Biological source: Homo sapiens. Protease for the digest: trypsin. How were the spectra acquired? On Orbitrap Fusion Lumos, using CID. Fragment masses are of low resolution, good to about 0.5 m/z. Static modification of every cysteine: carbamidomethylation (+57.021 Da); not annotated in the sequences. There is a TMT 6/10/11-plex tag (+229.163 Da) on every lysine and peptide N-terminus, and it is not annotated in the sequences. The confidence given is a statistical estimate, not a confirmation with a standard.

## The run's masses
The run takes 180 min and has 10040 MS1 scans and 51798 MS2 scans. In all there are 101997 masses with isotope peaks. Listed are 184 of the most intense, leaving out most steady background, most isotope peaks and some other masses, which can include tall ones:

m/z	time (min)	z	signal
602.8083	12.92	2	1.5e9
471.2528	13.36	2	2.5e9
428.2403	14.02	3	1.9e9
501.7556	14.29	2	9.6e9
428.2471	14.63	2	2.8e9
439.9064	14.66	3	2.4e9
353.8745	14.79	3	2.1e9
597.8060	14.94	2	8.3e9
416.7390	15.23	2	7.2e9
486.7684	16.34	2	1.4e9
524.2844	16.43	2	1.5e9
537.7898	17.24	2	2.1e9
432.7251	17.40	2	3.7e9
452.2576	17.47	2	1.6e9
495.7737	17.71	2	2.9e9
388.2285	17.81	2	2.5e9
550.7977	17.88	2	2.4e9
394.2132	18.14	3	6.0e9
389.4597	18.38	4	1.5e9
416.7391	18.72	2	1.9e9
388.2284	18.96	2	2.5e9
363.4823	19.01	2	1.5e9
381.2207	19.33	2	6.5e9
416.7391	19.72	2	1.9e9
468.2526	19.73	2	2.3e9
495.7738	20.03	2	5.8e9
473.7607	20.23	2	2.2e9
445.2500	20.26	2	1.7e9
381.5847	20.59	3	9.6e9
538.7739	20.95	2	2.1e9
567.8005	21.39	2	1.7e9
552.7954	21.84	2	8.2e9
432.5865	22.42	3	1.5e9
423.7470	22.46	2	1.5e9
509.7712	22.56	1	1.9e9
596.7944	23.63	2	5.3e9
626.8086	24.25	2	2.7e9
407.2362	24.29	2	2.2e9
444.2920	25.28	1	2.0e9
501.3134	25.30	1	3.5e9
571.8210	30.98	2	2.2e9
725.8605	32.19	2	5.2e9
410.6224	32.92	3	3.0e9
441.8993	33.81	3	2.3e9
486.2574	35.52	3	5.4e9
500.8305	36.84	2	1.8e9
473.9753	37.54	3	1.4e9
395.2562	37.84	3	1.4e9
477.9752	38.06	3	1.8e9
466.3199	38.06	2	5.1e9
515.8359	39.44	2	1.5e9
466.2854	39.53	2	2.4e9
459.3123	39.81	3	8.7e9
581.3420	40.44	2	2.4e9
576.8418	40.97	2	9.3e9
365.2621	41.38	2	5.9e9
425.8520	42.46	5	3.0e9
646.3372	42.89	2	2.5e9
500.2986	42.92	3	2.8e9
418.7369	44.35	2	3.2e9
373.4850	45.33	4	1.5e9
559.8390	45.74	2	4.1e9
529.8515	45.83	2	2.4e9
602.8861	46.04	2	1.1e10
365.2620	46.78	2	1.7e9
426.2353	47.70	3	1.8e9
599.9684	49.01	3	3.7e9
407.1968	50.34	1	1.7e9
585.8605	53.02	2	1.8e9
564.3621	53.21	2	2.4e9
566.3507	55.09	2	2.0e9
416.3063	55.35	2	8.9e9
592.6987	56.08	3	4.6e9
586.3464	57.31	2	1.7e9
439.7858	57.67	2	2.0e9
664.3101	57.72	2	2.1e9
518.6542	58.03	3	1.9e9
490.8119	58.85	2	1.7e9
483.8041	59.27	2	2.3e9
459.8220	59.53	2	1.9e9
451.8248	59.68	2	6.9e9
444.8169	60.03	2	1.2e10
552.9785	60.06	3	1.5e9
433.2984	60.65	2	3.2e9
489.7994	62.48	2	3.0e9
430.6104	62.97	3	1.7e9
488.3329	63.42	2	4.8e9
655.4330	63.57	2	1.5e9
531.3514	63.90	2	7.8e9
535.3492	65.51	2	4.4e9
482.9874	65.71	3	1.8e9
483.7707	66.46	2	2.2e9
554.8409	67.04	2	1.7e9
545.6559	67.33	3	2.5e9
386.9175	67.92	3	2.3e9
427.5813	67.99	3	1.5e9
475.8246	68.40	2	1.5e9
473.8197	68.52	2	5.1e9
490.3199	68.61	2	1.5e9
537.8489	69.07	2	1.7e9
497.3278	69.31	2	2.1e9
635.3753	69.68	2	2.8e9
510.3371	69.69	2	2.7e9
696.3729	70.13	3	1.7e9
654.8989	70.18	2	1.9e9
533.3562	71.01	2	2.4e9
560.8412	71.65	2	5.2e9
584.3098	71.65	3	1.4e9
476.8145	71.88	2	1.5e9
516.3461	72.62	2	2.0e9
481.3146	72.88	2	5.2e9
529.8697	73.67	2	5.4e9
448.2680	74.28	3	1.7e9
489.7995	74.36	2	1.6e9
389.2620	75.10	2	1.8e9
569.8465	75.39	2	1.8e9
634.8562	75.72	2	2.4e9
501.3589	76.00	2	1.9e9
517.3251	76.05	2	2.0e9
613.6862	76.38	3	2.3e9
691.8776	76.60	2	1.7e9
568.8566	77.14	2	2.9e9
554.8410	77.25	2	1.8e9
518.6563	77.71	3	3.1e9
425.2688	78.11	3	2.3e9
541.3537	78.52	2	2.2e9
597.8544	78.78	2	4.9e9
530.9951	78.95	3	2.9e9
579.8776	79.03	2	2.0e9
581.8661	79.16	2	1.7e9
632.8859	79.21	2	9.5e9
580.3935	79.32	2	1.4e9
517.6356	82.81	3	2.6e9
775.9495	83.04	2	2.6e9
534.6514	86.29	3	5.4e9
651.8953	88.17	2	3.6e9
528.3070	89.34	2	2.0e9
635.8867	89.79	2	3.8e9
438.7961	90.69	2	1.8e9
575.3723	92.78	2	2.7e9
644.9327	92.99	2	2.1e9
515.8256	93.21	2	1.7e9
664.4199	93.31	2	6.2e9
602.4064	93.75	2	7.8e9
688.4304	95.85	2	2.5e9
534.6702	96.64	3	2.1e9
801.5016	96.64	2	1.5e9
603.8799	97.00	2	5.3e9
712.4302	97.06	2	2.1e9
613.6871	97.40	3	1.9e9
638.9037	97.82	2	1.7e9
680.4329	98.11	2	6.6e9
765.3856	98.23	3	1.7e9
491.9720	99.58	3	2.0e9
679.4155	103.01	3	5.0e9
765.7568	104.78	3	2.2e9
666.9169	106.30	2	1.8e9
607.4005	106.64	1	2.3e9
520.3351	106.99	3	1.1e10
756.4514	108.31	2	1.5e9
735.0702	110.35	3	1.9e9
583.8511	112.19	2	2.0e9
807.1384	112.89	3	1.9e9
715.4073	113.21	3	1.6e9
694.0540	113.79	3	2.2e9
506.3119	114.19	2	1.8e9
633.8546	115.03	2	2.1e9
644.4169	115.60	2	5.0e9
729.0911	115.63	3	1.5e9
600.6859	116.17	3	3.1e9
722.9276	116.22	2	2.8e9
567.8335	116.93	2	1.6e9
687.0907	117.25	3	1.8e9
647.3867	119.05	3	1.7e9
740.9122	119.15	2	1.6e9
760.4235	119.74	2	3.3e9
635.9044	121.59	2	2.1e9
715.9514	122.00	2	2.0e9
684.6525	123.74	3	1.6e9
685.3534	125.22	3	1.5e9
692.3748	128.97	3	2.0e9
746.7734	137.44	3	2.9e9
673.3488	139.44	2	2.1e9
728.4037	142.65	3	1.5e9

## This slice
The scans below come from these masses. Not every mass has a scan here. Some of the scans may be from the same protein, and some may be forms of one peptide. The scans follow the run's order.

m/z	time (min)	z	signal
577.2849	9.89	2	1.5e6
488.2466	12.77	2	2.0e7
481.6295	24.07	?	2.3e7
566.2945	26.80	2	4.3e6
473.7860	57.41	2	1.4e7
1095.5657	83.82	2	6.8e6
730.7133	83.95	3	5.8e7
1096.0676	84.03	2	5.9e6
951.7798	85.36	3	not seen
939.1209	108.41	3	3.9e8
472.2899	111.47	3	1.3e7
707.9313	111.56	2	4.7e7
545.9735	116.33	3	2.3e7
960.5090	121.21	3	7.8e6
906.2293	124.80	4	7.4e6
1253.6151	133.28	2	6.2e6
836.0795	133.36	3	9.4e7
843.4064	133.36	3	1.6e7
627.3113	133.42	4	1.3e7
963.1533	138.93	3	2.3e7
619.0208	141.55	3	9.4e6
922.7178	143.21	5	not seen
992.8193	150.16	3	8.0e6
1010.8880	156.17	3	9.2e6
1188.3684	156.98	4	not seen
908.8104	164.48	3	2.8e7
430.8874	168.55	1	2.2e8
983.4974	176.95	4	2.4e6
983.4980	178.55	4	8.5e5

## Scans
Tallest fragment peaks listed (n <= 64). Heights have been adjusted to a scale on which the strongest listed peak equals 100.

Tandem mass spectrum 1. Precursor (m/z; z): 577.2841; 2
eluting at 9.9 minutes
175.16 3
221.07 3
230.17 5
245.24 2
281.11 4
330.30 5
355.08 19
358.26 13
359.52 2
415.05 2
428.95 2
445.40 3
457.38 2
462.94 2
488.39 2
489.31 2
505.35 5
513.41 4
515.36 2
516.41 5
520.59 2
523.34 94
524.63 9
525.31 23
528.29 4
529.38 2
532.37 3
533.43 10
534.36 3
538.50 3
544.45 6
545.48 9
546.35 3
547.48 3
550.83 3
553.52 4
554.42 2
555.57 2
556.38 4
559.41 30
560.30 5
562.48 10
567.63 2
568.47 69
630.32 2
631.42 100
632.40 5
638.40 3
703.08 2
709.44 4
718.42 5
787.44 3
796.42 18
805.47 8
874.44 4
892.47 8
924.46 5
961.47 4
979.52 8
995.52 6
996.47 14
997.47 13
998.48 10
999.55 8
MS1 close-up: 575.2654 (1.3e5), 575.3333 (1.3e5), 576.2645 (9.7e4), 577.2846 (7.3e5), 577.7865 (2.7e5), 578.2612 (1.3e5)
Putative IDs:
* QSADSSSSR | 99%
Peaks accounted for: 175.16 (y1), 245.24 (y2-NH3), 330.30 (a1), 355.08 (y7++), 358.26 (b1), 445.40 (b2), 488.39 (a3), 505.35 (y5-H2O), 516.41 (b3), 523.34 (y5), 568.47 (precursor-H2O++), 631.42 (b4), 632.40 (b4 M+1), 638.40 (y6), 709.44 (y7), 718.42 (b5), 787.44 (b6-H2O), 796.42 (y8), 805.47 (b6), 874.44 (b7-H2O), 892.47 (b7), 961.47 (b8-H2O), 979.52 (b8)

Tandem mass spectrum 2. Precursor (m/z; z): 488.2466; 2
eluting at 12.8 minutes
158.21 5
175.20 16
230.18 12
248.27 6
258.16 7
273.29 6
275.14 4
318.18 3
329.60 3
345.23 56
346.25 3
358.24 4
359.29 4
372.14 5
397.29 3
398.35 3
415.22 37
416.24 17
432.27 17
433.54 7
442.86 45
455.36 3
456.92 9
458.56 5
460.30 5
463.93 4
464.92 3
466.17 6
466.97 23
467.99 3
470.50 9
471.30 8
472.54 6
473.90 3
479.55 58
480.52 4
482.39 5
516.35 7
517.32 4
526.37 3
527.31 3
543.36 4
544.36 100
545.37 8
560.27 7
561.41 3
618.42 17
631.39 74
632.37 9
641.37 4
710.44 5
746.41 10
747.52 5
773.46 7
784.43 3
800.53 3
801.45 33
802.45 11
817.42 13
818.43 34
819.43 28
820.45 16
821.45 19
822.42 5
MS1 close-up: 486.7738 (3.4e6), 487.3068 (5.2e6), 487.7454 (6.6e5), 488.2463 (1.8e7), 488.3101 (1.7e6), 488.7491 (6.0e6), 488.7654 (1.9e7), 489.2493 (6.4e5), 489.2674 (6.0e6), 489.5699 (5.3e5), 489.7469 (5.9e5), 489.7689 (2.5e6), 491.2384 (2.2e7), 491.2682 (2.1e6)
Putative IDs: unidentified

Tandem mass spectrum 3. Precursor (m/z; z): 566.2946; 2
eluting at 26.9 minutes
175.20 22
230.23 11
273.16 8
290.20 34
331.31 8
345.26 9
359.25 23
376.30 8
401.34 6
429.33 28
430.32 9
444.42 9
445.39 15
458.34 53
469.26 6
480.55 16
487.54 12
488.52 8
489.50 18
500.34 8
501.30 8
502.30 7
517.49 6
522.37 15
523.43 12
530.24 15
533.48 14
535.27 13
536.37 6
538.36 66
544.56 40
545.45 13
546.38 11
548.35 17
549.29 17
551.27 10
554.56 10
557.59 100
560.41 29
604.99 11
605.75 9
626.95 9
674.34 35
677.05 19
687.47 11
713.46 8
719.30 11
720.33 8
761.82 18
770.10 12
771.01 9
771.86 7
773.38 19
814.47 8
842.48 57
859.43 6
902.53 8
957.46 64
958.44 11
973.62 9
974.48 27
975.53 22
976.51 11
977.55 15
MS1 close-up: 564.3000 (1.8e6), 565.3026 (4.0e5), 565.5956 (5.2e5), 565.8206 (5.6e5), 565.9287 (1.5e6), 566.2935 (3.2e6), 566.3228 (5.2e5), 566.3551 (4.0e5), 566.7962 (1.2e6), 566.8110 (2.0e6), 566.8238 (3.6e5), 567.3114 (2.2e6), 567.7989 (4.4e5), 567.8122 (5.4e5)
Putative IDs:
* EVPGTEDR | 55%
Peaks accounted for: 175.20 (y1), 273.16 (y2-NH3), 290.20 (y2), 331.31 (a1), 359.25 (b1), 401.34 (y3-H2O), 458.34 (b2), 557.59 (precursor-H2O++), 674.34 (y6), 713.46 (b5), 773.38 (y7), 814.47 (a6), 842.48 (b6), 957.46 (b7), 958.44 (b7 M+1)

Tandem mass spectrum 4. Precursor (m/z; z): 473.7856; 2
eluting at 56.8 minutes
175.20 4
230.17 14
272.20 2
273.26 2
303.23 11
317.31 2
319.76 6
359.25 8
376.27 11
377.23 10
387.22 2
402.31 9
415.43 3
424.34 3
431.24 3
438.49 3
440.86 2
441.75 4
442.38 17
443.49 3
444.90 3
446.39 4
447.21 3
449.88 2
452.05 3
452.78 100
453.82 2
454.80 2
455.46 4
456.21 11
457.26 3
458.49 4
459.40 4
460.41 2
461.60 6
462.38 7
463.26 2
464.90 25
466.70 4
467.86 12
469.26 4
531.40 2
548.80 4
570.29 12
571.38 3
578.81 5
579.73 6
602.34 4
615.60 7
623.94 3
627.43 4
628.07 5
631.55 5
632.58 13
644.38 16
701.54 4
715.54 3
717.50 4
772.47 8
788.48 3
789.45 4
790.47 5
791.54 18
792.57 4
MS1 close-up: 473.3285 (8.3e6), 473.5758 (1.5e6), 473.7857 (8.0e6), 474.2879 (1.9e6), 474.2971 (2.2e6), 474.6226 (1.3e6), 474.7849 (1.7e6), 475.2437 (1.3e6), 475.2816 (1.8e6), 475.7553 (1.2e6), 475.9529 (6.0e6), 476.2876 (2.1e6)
Putative IDs:
* FPAVAGR | 95%
Peaks accounted for: 175.20 (y1), 303.23 (y3), 377.23 (b1), 402.31 (y4), 446.39 (a2), 456.21 (b2-H2O or y5-NH3), 464.90 (precursor-H2O++), 570.29 (y6), 571.38 (y6 M+1), 644.38 (b4), 715.54 (b5), 772.47 (b6)

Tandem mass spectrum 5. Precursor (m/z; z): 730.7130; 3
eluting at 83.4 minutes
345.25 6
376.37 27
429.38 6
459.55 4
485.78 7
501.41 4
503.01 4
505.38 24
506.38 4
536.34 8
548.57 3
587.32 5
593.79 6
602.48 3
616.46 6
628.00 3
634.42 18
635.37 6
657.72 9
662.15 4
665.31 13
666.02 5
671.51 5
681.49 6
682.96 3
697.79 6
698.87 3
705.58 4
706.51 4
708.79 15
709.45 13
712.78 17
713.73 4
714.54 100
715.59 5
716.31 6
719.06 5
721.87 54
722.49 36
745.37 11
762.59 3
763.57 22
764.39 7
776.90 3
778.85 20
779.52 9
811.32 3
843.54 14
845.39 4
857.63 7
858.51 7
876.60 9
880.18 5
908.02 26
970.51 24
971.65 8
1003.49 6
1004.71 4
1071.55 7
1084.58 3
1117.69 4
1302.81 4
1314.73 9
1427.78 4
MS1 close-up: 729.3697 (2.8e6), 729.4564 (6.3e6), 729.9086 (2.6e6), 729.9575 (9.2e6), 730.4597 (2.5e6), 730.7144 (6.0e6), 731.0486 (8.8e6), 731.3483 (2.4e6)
Putative IDs:
* QQNQEITDQLEEEK | 99%
Peaks accounted for: 376.37 (y1), 503.01 (y6++), 505.38 (y2), 506.38 (y2 M+1), 536.34 (b7++), 593.79 (b8++), 616.46 (y3-H2O), 634.42 (y3), 635.37 (y3 M+1), 657.72 (b9++), 714.54 (b10++), 745.37 (y4-H2O), 763.57 (y4), 764.39 (y4 M+1), 778.85 (b11++), 843.54 (b12++), 857.63 (b5), 858.51 (y5-H2O), 876.60 (y5), 908.02 (b13++ or y13-H2O++), 970.51 (b6), 971.65 (b6 M+1), 1071.55 (b7), 1314.73 (b9), 1427.78 (b10)

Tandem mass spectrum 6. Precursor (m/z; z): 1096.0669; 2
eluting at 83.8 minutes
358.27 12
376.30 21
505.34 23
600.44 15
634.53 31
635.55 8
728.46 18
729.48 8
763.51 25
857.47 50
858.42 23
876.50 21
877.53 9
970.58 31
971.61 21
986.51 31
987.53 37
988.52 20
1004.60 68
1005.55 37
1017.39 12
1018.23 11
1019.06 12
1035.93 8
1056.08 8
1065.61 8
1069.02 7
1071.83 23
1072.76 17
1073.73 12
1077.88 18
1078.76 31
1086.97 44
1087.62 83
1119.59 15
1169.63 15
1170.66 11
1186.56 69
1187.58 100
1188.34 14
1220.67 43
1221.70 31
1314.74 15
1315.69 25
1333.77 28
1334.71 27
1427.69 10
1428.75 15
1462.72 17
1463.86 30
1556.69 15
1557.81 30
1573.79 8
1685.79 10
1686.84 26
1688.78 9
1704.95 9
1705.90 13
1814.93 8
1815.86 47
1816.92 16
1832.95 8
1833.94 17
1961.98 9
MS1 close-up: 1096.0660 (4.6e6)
Putative IDs:
* QQNQEITDQLEEEK isolated at M+1 | 99%
Peaks accounted for: 358.27 (b1), 376.30 (y1), 505.34 (y2), 600.44 (b3), 634.53 (y3), 635.55 (y3 M+1), 728.46 (b4), 729.48 (b4 M+1), 763.51 (y4), 857.47 (b5), 858.42 (b5 M+1), 876.50 (y5), 877.53 (y5 M+1), 970.58 (b6), 971.61 (b6 M+1), 987.53 (y6-NH3), 988.52 (y6-NH3 M+1), 1004.60 (y6), 1005.55 (y6 M+1), 1086.97 (precursor-H2O++), 1119.59 (y7), 1169.63 (b8-NH3), 1170.66 (b8-NH3 M+1), 1186.56 (b8), 1220.67 (y8), 1221.70 (y8 M+1), 1314.74 (b9), 1315.69 (y9-H2O), 1333.77 (y9), 1334.71 (y9 M+1), 1427.69 (b10), 1462.72 (y10), 1556.69 (b11), 1573.79 (y11-NH3), 1685.79 (b12), 1686.84 (y12-H2O), 1704.95 (y12), 1814.93 (b13), 1832.95 (y13)

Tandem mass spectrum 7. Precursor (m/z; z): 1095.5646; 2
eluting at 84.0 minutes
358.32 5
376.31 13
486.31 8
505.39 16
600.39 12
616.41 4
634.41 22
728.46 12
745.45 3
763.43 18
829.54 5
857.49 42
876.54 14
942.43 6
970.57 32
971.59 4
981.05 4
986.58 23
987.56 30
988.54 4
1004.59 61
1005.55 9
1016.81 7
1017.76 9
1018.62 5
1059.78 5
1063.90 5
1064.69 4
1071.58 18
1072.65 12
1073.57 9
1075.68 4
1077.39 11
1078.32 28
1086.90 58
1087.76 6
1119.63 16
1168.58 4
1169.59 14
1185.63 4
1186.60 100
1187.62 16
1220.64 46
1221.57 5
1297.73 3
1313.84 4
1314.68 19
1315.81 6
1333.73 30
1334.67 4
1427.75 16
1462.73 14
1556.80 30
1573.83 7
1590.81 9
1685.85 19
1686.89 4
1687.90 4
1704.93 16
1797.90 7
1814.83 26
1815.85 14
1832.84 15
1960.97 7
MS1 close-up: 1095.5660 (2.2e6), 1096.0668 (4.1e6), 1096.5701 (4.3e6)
The same neutral mass as scan 5, in a different charge state. Recurring here: scan 5's b7, b9, b10, y1, y2, y3, y4 and y5.
Putative IDs:
* QQNQEITDQLEEEK | 99%
Peaks accounted for: 376.31 (y1), 486.31 (b2), 505.39 (y2), 600.39 (b3), 616.41 (y3-H2O), 634.41 (y3), 728.46 (b4), 745.45 (y4-H2O), 763.43 (y4), 829.54 (a5), 857.49 (b5), 876.54 (y5), 942.43 (a6), 970.57 (b6), 971.59 (b6 M+1), 986.58 (y6-H2O), 987.56 (y6-NH3), 988.54 (y6-NH3 M+1), 1004.59 (y6), 1005.55 (y6 M+1), 1071.58 (b7), 1072.65 (b7 M+1), 1086.90 (precursor-H2O++), 1119.63 (y7), 1168.58 (b8-H2O), 1169.59 (b8-NH3), 1186.60 (b8), 1187.62 (b8 M+1), 1220.64 (y8), 1221.57 (y8 M+1), 1297.73 (b9-NH3), 1314.68 (b9), 1333.73 (y9), 1334.67 (y9 M+1), 1427.75 (b10), 1462.73 (y10), 1556.80 (b11), 1573.83 (y11-NH3), 1590.81 (y11), 1685.85 (b12), 1704.93 (y12), 1797.90 (b13-NH3), 1814.83 (b13), 1815.85 (b13 M+1), 1832.84 (y13)

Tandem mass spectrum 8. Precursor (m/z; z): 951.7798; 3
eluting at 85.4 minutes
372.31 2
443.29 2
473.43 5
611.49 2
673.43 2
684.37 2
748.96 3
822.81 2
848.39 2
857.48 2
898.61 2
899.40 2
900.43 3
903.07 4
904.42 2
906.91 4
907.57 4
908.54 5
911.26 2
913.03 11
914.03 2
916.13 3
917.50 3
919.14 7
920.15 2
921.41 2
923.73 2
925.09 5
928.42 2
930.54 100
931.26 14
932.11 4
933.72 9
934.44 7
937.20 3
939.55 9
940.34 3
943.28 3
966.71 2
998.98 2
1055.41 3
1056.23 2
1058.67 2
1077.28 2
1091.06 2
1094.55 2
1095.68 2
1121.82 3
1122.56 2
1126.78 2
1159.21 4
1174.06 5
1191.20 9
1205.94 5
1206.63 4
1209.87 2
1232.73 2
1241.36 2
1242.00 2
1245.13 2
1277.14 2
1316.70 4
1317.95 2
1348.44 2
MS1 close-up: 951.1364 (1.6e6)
Putative IDs:
* AAAPAPEEEM(ox)DECEQALAAEPK with a sodium ion in place of a proton (+21.982 Da) (unlocalised) | 40%
Peaks accounted for: 372.31 (b2), 443.29 (b3), 473.43 (y2), 611.49 (b5), 748.96 (y11++), 857.48 (y6), 928.42 (y7), 998.98 (b16++), 1055.41 (b17++), 1191.20 (b20++), 1205.94 (y19++)

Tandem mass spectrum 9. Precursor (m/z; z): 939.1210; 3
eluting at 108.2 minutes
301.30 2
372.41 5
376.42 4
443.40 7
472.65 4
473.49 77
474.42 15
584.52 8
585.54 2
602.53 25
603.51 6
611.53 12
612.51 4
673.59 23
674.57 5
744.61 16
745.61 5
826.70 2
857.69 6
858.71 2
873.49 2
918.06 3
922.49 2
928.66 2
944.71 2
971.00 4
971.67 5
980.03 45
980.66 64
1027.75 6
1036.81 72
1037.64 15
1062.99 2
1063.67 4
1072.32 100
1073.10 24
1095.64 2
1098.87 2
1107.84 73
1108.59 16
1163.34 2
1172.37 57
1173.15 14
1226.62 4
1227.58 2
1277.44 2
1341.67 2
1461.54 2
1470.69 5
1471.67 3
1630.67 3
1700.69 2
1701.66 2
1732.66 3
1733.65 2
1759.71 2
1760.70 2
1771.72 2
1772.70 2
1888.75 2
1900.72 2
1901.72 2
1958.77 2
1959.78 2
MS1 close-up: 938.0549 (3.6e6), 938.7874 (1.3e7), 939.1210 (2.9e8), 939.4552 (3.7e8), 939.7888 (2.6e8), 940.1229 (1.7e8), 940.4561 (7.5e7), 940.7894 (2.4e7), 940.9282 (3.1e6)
Putative IDs:
* AAAPAPEEEMDECEQALAAEPK | 99%
Peaks accounted for: 301.30 (b1), 372.41 (b2), 376.42 (y1), 443.40 (b3), 473.49 (y2), 474.42 (y2 M+1), 584.52 (y3-H2O), 602.53 (y3), 603.51 (y3 M+1), 611.53 (b5), 612.51 (b5 M+1), 673.59 (y4), 674.57 (y4 M+1), 744.61 (y5), 745.61 (y5 M+1), 857.69 (y6), 858.71 (y6 M+1), 928.66 (y7), 971.00 (b16-H2O++), 980.03 (b16++), 1027.75 (b17-H2O++), 1036.81 (b17++), 1072.32 (b18++), 1107.84 (b19++), 1172.37 (b20++), 1226.62 (b10), 1227.58 (b10 M+1), 1341.67 (b11), 1470.69 (b12), 1471.67 (b12 M+1)

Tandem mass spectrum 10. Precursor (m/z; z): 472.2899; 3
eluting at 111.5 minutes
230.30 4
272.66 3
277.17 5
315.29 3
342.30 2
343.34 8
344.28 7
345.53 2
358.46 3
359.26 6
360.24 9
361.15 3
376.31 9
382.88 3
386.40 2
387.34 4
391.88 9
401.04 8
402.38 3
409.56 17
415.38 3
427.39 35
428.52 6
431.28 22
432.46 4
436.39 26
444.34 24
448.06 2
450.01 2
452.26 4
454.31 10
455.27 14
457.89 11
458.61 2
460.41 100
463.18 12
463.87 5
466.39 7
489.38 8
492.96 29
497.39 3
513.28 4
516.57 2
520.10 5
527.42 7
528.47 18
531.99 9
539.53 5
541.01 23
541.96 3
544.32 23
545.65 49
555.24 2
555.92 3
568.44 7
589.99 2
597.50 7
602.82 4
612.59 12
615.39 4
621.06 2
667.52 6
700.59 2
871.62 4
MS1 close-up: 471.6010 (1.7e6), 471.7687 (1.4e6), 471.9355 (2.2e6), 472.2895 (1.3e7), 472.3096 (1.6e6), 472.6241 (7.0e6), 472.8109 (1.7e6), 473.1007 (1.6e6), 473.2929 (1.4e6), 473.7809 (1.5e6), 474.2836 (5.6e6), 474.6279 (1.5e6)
Putative IDs:
* IVGLSTALANAR | 99%
Peaks accounted for: 315.29 (a1), 343.34 (b1), 360.24 (y3), 361.15 (y3 M+1), 391.88 (b6-H2O++), 402.38 (y8++), 427.39 (b7-H2O++), 431.28 (y4), 432.46 (y4 M+1), 436.39 (b7++), 492.96 (b8++), 528.47 (b9++), 544.32 (y5), 615.39 (y6), 871.62 (b7)

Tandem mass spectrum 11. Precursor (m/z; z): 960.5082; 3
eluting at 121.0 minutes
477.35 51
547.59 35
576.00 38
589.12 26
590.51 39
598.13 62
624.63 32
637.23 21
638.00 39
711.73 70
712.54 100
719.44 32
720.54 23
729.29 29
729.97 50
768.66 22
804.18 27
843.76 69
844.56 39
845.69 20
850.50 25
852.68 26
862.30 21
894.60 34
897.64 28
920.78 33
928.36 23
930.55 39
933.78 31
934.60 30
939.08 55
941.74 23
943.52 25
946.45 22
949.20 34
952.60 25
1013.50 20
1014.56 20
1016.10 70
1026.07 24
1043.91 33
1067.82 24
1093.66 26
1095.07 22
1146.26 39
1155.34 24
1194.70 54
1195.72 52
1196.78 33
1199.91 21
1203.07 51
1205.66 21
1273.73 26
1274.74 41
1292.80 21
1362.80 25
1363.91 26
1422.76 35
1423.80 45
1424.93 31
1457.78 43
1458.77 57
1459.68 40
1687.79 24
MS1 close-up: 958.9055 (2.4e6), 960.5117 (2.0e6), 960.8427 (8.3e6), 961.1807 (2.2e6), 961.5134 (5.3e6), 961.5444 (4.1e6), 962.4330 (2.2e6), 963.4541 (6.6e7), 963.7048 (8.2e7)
Putative IDs:
* KEETFTPMPSPYYMELTK | 99%
Peaks accounted for: 477.35 (y2), 547.59 (b5++), 589.12 (y7++ or b6-H2O++), 590.51 (y3), 598.13 (b6++), 719.44 (y4), 729.29 (y10++), 804.18 (b10++), 850.50 (y5), 852.68 (b11++), 946.45 (b4), 1013.50 (y6), 1093.66 (b5), 1194.70 (b6), 1273.73 (y8), 1274.74 (b7-NH3), 1422.76 (b8), 1457.78 (y10)

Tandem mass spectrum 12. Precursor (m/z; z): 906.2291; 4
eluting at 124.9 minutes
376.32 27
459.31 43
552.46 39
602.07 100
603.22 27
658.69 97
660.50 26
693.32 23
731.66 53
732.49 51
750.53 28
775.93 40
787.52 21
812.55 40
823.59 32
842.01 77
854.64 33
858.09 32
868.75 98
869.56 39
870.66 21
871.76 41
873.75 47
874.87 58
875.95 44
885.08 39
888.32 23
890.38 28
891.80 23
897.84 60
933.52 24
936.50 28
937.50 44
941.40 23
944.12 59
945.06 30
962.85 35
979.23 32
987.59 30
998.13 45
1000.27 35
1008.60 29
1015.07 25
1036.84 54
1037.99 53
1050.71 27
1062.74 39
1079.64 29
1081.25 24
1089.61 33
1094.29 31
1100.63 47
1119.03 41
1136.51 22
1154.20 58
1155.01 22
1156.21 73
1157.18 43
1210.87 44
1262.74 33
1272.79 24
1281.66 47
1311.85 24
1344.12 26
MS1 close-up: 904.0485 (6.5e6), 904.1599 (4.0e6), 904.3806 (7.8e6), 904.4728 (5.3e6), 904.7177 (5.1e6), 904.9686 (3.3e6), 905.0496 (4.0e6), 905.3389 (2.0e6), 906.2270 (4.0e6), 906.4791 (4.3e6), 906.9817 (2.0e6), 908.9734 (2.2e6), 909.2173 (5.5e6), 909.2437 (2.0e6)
Putative IDs:
* KNTDSVVIFSGEGSDELTQGYIYFHK | 99%
Peaks accounted for: 376.32 (y1), 459.31 (b4++), 552.46 (b6++), 602.07 (b7++), 658.69 (b8++), 660.50 (y3), 693.32 (y9++), 823.59 (y4), 868.75 (b12++), 873.75 (y21+++), 936.50 (y5), 944.12 (y14++), 998.13 (b15++), 1008.60 (y15++), 1036.84 (y16++), 1062.74 (b16++), 1119.03 (b17++), 1154.20 (y18++), 1210.87 (y19++), 1344.12 (b21++ or y22-H2O++)

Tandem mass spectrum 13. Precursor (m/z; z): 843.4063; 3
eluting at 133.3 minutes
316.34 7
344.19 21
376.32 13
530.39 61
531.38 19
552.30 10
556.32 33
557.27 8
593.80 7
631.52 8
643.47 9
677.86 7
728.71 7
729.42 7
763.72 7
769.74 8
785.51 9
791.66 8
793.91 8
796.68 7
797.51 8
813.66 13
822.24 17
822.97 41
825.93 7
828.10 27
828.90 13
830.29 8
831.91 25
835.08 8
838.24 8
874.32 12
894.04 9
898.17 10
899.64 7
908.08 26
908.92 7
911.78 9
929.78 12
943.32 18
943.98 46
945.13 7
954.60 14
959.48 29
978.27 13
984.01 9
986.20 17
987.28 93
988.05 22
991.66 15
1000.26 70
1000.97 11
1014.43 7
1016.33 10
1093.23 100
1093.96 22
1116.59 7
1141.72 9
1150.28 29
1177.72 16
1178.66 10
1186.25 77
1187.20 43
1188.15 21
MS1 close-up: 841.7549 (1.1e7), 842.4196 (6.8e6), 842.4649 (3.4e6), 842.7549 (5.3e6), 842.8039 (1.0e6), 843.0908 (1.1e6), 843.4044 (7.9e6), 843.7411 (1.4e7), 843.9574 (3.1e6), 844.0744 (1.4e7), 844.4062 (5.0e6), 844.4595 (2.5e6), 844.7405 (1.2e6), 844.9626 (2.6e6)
Putative IDs:
* NPDGTMNLMNWECAIPGK and a sodium ion in place of a proton (+21.982 Da), position not fixed by the fragments | 90%
Peaks accounted for: 316.34 (a1), 344.19 (b1), 376.32 (y1), 530.39 (y3), 531.38 (y3 M+1), 556.32 (b3), 557.27 (b3 M+1), 643.47 (y4), 785.51 (y11++), 828.10 (b12++), 874.32 (y6), 908.08 (y13++ or b13++), 943.32 (b14++), 959.48 (b7), 987.28 (y15++), 1000.26 (b15++), 1093.23 (y17++)

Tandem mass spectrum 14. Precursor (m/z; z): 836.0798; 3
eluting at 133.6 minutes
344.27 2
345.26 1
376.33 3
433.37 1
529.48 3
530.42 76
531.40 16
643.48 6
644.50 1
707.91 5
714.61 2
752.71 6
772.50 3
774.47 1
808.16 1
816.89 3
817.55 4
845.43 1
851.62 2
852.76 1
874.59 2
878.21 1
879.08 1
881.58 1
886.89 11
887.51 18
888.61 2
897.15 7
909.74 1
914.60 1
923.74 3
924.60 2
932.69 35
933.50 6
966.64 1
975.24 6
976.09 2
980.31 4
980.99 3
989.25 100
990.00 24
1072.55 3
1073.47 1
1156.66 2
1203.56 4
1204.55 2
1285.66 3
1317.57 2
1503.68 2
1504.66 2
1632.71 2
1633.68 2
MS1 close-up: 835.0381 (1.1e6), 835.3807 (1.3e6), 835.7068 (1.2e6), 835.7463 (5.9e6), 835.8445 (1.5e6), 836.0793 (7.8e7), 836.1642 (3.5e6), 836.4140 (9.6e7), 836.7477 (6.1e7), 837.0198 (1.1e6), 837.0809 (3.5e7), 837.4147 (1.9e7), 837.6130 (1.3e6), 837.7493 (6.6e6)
Compared with scan 13, the neutral mass is about 21.98 Da lighter. Recurring here: scan 13's b1, y1, y3, y4 and y6. Shifted by that mass, divided by the ion's charge: scan 13's b12++ to 816.89, b14++ to 932.69, b15++ to 989.25.
Putative IDs:
* NPDGTMNLMNWECAIPGK | 99%
Peaks accounted for: 344.27 (b1), 376.33 (y1), 433.37 (y2), 530.42 (y3), 531.40 (y3 M+1), 643.48 (y4), 644.50 (y4 M+1), 816.89 (b12++), 845.43 (b6), 874.59 (y6), 932.69 (b14++), 989.25 (b15++), 1072.55 (b8), 1073.47 (b8 M+1), 1203.56 (b9), 1204.55 (b9 M+1), 1285.66 (y9-H2O), 1317.57 (b10)

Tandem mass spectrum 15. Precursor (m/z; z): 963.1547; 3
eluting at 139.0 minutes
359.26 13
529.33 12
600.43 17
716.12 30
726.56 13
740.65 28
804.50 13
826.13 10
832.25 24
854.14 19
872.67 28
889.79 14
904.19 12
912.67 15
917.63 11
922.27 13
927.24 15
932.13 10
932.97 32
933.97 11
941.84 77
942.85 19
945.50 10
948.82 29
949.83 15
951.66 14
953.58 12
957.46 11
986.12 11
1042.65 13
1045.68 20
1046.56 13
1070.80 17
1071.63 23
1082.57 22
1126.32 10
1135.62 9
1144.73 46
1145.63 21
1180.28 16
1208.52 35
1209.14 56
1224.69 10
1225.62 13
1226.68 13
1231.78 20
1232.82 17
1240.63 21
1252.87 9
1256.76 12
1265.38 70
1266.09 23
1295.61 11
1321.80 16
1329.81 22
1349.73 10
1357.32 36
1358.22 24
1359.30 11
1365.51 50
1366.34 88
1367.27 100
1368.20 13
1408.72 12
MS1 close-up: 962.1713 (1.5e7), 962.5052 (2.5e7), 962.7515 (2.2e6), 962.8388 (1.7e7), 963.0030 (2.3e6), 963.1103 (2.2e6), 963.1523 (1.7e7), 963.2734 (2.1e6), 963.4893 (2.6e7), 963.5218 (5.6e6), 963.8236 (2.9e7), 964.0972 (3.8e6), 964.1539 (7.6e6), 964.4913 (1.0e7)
Putative IDs:
* ELGAFGLQVPSELGGVGLCNTQYAR plus a sodium ion in place of a proton (+21.982 Da), site not determined | 90%
Peaks accounted for: 359.26 (b1), 529.33 (b3), 600.43 (b4), 740.65 (b12++), 804.50 (b6), 854.14 (b15++), 872.67 (y16++), 917.63 (b7), 922.27 (y17++), 932.13 (b17++), 957.46 (precursor-H2O+++), 986.12 (y18++), 1042.65 (y19++), 1045.68 (b8), 1046.56 (b8 M+1), 1082.57 (y9), 1144.73 (b9 or y21++), 1180.28 (y22++), 1208.52 (y23++), 1224.69 (b10-NH3), 1265.38 (y24++), 1295.61 (y12), 1321.80 (b23++), 1357.32 (b24++), 1408.72 (y13)

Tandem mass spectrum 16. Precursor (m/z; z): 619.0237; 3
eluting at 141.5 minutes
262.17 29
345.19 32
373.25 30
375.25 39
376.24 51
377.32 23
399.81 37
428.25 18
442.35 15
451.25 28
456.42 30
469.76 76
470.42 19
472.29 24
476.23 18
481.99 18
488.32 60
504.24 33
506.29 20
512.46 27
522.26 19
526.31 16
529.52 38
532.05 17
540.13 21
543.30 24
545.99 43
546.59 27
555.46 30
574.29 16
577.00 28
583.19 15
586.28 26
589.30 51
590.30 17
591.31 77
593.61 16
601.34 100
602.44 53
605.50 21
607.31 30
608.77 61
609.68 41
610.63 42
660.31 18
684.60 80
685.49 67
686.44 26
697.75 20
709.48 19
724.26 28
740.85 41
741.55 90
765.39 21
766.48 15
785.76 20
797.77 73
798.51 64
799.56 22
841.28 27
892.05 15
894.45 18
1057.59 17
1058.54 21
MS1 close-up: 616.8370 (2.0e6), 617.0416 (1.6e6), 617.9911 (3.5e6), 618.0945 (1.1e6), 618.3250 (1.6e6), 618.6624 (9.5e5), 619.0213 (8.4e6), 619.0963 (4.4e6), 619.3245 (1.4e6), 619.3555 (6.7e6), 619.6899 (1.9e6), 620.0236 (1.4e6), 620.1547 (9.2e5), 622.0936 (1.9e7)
Putative IDs:
* TIAGIIYENYLLSR | 99%
Peaks accounted for: 262.17 (y2), 375.25 (y3), 488.32 (y4), 529.52 (y8++), 545.99 (b8++), 586.28 (y9++), 684.60 (b10++), 740.85 (b11++), 765.39 (y6), 797.77 (b12++), 798.51 (b6), 799.56 (b6 M+1), 841.28 (b13++), 894.45 (y7), 1057.59 (y8)

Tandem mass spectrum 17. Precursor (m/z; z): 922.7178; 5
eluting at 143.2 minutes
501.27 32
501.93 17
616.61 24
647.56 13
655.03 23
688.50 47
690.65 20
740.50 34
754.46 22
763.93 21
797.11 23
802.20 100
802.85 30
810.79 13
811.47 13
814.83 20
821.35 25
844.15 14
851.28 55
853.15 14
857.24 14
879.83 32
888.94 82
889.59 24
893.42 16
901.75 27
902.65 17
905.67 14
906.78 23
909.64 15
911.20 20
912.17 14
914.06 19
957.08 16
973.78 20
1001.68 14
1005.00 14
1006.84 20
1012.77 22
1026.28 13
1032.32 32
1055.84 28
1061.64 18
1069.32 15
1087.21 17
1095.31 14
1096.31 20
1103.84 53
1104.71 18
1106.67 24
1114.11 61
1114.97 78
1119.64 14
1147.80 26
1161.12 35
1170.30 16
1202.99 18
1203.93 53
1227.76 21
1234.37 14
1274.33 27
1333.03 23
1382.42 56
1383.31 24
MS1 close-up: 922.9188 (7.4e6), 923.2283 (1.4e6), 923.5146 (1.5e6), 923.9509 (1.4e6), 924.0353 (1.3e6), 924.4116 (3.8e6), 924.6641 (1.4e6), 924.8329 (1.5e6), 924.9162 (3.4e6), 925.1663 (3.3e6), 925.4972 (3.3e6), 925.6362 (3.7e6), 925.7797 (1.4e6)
Putative IDs:
* IKWDEYGEIIKPEDFLVPELQATEEEKSK | 99%
Peaks accounted for: 501.27 (b4++), 647.56 (b6++), 655.03 (y7++), 690.65 (y8++), 740.50 (b8++), 754.46 (y9++), 797.11 (b9++), 802.20 (b14+++), 851.28 (b15+++), 888.94 (b16+++), 1001.68 (b4), 1006.84 (y20+++), 1032.32 (b11++), 1061.64 (y5-NH3), 1103.84 (y15++), 1161.12 (y16++), 1202.99 (b14++), 1203.93 (y25+++), 1274.33 (y18++), 1333.03 (b16++), 1382.42 (b17++)

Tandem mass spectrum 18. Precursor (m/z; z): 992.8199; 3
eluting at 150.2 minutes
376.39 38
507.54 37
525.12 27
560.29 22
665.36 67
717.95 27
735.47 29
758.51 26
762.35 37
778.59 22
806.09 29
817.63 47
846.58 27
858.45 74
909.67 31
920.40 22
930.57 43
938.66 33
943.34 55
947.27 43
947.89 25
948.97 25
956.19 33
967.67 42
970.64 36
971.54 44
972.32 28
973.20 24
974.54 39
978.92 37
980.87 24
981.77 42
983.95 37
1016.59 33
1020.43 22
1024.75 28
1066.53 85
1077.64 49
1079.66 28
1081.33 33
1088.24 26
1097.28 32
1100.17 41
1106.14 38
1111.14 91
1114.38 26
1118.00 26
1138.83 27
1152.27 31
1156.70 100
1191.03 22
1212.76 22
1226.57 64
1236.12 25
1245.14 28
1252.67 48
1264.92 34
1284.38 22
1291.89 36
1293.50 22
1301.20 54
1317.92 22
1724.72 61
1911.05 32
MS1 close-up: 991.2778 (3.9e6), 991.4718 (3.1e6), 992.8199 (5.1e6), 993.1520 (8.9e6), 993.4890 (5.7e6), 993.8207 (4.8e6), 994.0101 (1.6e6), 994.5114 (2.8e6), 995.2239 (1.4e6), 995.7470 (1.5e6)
Putative IDs:
* CGIWALFGSDDCLSVQCLSAMK | 99%
Peaks accounted for: 376.39 (y1), 507.54 (y2), 560.29 (b3), 665.36 (y4), 778.59 (y5), 817.63 (b5), 920.40 (y6-H2O), 930.57 (b6), 938.66 (y6), 947.27 (b15-H2O++), 956.19 (b15++), 1020.43 (b16++), 1066.53 (y7), 1077.64 (b7), 1100.17 (b17++), 1156.70 (b18++), 1191.03 (b19-H2O++), 1252.67 (y9), 1301.20 (b21++), 1724.72 (b13), 1911.05 (b15)

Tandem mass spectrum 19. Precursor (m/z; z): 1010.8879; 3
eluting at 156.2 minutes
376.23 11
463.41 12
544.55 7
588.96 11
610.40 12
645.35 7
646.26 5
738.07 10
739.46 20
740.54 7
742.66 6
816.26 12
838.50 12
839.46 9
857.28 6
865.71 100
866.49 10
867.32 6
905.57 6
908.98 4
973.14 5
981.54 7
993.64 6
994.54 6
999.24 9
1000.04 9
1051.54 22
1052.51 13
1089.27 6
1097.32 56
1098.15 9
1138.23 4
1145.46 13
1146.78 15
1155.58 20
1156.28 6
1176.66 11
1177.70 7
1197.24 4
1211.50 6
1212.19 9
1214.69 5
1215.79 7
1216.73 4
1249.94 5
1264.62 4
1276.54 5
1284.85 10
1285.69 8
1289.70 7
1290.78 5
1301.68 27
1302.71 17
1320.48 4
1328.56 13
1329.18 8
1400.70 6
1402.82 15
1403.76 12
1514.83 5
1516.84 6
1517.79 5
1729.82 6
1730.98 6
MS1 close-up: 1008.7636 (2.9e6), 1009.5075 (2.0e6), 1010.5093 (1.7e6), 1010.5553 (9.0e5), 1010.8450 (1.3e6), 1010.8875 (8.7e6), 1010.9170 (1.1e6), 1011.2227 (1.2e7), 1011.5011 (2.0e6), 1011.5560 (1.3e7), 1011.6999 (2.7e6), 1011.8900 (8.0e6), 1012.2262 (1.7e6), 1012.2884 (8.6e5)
Putative IDs:
* DAGLGVYSLALLNNVSYNVVEFSK | 99%
Peaks accounted for: 376.23 (y1), 463.41 (y2), 588.96 (b10++), 610.40 (y3), 739.46 (y4), 740.54 (y4 M+1), 816.26 (b14++), 838.50 (y5), 865.71 (b15++), 905.57 (b7), 908.98 (b16++), 981.54 (b17-H2O++), 1051.54 (y7), 1052.51 (y7 M+1), 1097.32 (b19++), 1145.46 (y18++), 1146.78 (b20++), 1176.66 (b10), 1177.70 (b10 M+1), 1214.69 (y8), 1284.85 (b22++), 1289.70 (b11), 1290.78 (b11 M+1), 1301.68 (y9), 1302.71 (y9 M+1), 1328.56 (b23++), 1400.70 (y10), 1402.82 (b12), 1403.76 (b12 M+1), 1514.83 (y11), 1516.84 (b13), 1517.79 (b13 M+1)

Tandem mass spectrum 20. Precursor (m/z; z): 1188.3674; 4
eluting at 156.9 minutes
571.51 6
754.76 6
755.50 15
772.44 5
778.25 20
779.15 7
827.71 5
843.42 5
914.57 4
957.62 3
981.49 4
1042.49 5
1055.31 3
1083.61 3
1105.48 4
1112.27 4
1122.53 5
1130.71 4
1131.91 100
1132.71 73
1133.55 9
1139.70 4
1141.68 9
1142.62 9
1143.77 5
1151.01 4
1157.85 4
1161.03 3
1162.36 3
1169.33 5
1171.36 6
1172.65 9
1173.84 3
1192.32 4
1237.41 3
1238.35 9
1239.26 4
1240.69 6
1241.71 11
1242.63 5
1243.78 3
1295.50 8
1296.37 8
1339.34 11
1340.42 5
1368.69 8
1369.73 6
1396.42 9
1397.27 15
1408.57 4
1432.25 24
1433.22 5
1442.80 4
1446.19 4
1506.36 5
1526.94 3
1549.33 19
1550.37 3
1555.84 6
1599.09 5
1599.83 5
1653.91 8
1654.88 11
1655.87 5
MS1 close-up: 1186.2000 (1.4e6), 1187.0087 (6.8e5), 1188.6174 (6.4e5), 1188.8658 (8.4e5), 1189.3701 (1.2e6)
Putative IDs:
* GSTPEAAAQVVQWVSFADSDIVPPASTWVFPTLGIMHHN(deam)K | 50%
* GSTPEAAAQVVQWVSFADSDIVPPASTWVFPTLGIMHHNK isolated at M+1 | 15%
Deamidation and a 13C precursor both add about 1 Da.
Peaks accounted for, taking the likeliest candidate: 772.44 (b6), 778.25 (b13++), 843.42 (b7), 914.57 (b8), 1042.49 (b9), 1083.61 (y17++), 1131.91 (y18++), 1141.68 (b10), 1238.35 (y20++), 1240.69 (b11), 1339.34 (y22++), 1368.69 (b12), 1369.73 (b12 M+1), 1432.25 (y24++), 1549.33 (y26++), 1599.09 (y27++), 1653.91 (b14)

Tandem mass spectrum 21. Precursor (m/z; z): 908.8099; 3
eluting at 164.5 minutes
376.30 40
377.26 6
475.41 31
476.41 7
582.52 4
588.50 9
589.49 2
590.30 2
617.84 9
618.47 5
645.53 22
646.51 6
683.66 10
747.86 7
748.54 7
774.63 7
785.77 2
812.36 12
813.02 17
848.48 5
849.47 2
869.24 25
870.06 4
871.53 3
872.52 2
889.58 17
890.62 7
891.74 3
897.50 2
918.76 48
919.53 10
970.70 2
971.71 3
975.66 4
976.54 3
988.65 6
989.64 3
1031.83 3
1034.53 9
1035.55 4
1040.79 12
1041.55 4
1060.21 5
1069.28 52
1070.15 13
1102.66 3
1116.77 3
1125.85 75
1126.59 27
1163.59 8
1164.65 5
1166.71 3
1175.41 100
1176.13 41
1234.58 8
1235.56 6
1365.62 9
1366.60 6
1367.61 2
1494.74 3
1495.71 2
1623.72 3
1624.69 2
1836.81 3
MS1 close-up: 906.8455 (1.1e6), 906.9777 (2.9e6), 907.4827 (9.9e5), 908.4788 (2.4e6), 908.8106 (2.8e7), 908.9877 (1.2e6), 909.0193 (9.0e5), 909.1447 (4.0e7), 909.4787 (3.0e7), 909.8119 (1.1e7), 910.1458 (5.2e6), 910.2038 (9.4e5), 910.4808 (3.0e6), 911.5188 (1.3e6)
Putative IDs:
* ATFLDAWEAMEELVDEGLVK | 99%
Peaks accounted for: 376.30 (y1), 377.26 (y1 M+1), 475.41 (y2), 476.41 (y2 M+1), 588.50 (y3), 589.49 (y3 M+1), 617.84 (b9++), 645.53 (y4), 646.51 (y4 M+1), 683.66 (b10++), 747.86 (b11++), 774.63 (y5), 812.36 (b12++), 848.48 (b6), 849.47 (b6 M+1), 869.24 (b13++), 871.53 (y6-H2O), 889.58 (y6), 890.62 (y6 M+1), 918.76 (b14++), 988.65 (y7), 989.64 (y7 M+1), 1034.53 (b7), 1035.55 (b7 M+1), 1040.79 (b16++), 1060.21 (b17-H2O++), 1069.28 (b17++), 1125.85 (b18++), 1163.59 (b8), 1164.65 (b8 M+1), 1175.41 (b19++), 1234.58 (b9), 1235.56 (b9 M+1), 1365.62 (b10), 1366.60 (b10 M+1), 1494.74 (b11), 1495.71 (b11 M+1), 1623.72 (b12), 1624.69 (b12 M+1)

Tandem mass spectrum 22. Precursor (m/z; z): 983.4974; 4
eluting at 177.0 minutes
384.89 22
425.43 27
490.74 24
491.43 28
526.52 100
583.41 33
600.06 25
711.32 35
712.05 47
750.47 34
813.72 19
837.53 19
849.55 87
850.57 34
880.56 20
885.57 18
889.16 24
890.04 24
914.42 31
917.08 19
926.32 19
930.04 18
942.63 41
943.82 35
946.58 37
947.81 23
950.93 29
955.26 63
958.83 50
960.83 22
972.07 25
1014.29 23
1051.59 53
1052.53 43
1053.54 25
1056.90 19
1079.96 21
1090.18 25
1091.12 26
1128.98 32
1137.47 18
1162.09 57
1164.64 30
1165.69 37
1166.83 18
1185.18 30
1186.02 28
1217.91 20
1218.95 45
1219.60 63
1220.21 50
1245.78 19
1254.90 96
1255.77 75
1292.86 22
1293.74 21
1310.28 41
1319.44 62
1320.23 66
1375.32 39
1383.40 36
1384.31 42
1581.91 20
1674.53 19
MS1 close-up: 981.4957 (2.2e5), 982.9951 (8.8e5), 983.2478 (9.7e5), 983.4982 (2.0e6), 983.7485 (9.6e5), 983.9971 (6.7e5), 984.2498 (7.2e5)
Putative IDs:
* DDPVIEGPMYVTEMAFLSDPADGSLYILGTQK | 80%
Peaks accounted for: 526.52 (y7++), 880.56 (b6-H2O), 955.26 (b7), 1051.59 (y7), 1128.98 (y19++), 1164.64 (y8), 1218.95 (b20++), 1245.78 (b21-H2O++), 1254.90 (b21++), 1384.31 (b24++), 1581.91 (y27++)

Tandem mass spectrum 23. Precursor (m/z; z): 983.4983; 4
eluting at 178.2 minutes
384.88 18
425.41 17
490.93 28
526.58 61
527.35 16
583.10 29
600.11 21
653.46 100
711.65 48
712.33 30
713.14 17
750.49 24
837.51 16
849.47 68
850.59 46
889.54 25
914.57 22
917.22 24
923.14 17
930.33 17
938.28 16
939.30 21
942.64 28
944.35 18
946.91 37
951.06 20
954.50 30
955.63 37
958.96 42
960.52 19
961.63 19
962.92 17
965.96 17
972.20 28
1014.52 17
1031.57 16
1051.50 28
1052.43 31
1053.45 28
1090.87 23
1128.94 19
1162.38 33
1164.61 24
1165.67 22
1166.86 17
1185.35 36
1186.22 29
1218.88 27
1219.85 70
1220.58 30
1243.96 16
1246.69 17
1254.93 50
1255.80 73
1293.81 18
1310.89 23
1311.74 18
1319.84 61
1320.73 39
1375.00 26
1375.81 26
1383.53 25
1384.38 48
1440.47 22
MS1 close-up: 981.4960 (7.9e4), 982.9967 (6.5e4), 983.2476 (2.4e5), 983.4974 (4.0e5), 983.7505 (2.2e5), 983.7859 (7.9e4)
Putative IDs:
* DDPVIEGPMYVTEMAFLSDPADGSLYILGTQK | 90%
Peaks accounted for: 526.58 (y7++ or b8++), 712.33 (y11++), 955.63 (b7), 1051.50 (y7), 1052.43 (b8), 1128.94 (y19++), 1164.61 (y8), 1165.67 (y8 M+1), 1218.88 (b20++), 1243.96 (y21++), 1254.93 (b21++), 1375.00 (y23++ or b24-H2O++), 1384.38 (b24++), 1440.47 (y24++ or b25++)

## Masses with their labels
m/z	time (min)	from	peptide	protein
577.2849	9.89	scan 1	QSADSSSSR	ACIN1
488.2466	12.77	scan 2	not assigned	-
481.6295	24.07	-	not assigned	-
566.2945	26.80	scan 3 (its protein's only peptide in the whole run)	EVPGTEDR (uncertain)	NCOA4, if the peptide is right (rests on one peptide)
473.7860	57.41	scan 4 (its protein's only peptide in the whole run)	FPAVAGR	DHX40 (rests on one peptide)
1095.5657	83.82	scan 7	QQNQEITDQLEEEK	GOLGA2
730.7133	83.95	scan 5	QQNQEITDQLEEEK	GOLGA2
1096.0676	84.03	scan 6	QQNQEITDQLEEEK isolated at M+1	GOLGA2
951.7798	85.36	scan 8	AAAPAPEEEM(ox)DECEQALAAEPK and a sodium ion in place of a proton (+21.982 Da), position not fixed by the fragments (only a guess)	EEF1G, if the peptide is right
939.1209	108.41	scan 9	AAAPAPEEEMDECEQALAAEPK	EEF1G
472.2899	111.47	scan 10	IVGLSTALANAR	ASCC3
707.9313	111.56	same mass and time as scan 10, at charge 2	IVGLSTALANAR	ASCC3
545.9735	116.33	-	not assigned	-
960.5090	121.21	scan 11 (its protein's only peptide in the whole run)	KEETFTPMPSPYYMELTK	GINS2 (rests on one peptide)
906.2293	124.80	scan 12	KNTDSVVIFSGEGSDELTQGYIYFHK	ASNS
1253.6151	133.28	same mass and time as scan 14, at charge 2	NPDGTMNLMNWECAIPGK	UBE2I
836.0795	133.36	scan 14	NPDGTMNLMNWECAIPGK	UBE2I
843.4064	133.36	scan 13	NPDGTMNLMNWECAIPGK and a sodium ion in place of a proton (+21.982 Da), position not fixed by the fragments	UBE2I
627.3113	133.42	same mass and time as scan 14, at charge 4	NPDGTMNLMNWECAIPGK	UBE2I
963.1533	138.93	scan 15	ELGAFGLQVPSELGGVGLCNTQYAR + a sodium ion in place of a proton (+21.982 Da) (site open)	ACADVL
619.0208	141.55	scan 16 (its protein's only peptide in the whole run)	TIAGIIYENYLLSR	SBNO1 (rests on one peptide)
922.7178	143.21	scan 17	IKWDEYGEIIKPEDFLVPELQATEEEKSK	CPSF2
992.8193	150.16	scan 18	CGIWALFGSDDCLSVQCLSAMK	ASNS
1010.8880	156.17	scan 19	DAGLGVYSLALLNNVSYNVVEFSK	CPSF2
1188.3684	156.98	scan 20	GSTPEAAAQVVQWVSFADSDIVPPASTWVFPTLGIMHHN(deam)K (uncertain)	EEF1G, if the peptide is right
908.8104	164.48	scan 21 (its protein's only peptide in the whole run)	ATFLDAWEAMEELVDEGLVK	AKR1B10 (rests on one peptide)
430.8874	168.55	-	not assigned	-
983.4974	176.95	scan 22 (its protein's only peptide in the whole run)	DDPVIEGPMYVTEMAFLSDPADGSLYILGTQK (uncertain)	ERN2, if the peptide is right (rests on one peptide)
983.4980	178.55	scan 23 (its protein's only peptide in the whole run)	DDPVIEGPMYVTEMAFLSDPADGSLYILGTQK	ERN2 (rests on one peptide)

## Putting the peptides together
- Scans 12 and 18: 2 peptides of Asparagine synthetase [glutamine-hydrolyzing] (ASNS, P08243). These scans cover residues 2-23 and 354-379 of its 561 residues.
- Scans 17 and 19: 2 peptides of Cleavage and polyadenylation specificity factor subunit 2 (CPSF2, Q9P2I0). These scans cover residues 258-281 and 471-499 of its 782 residues.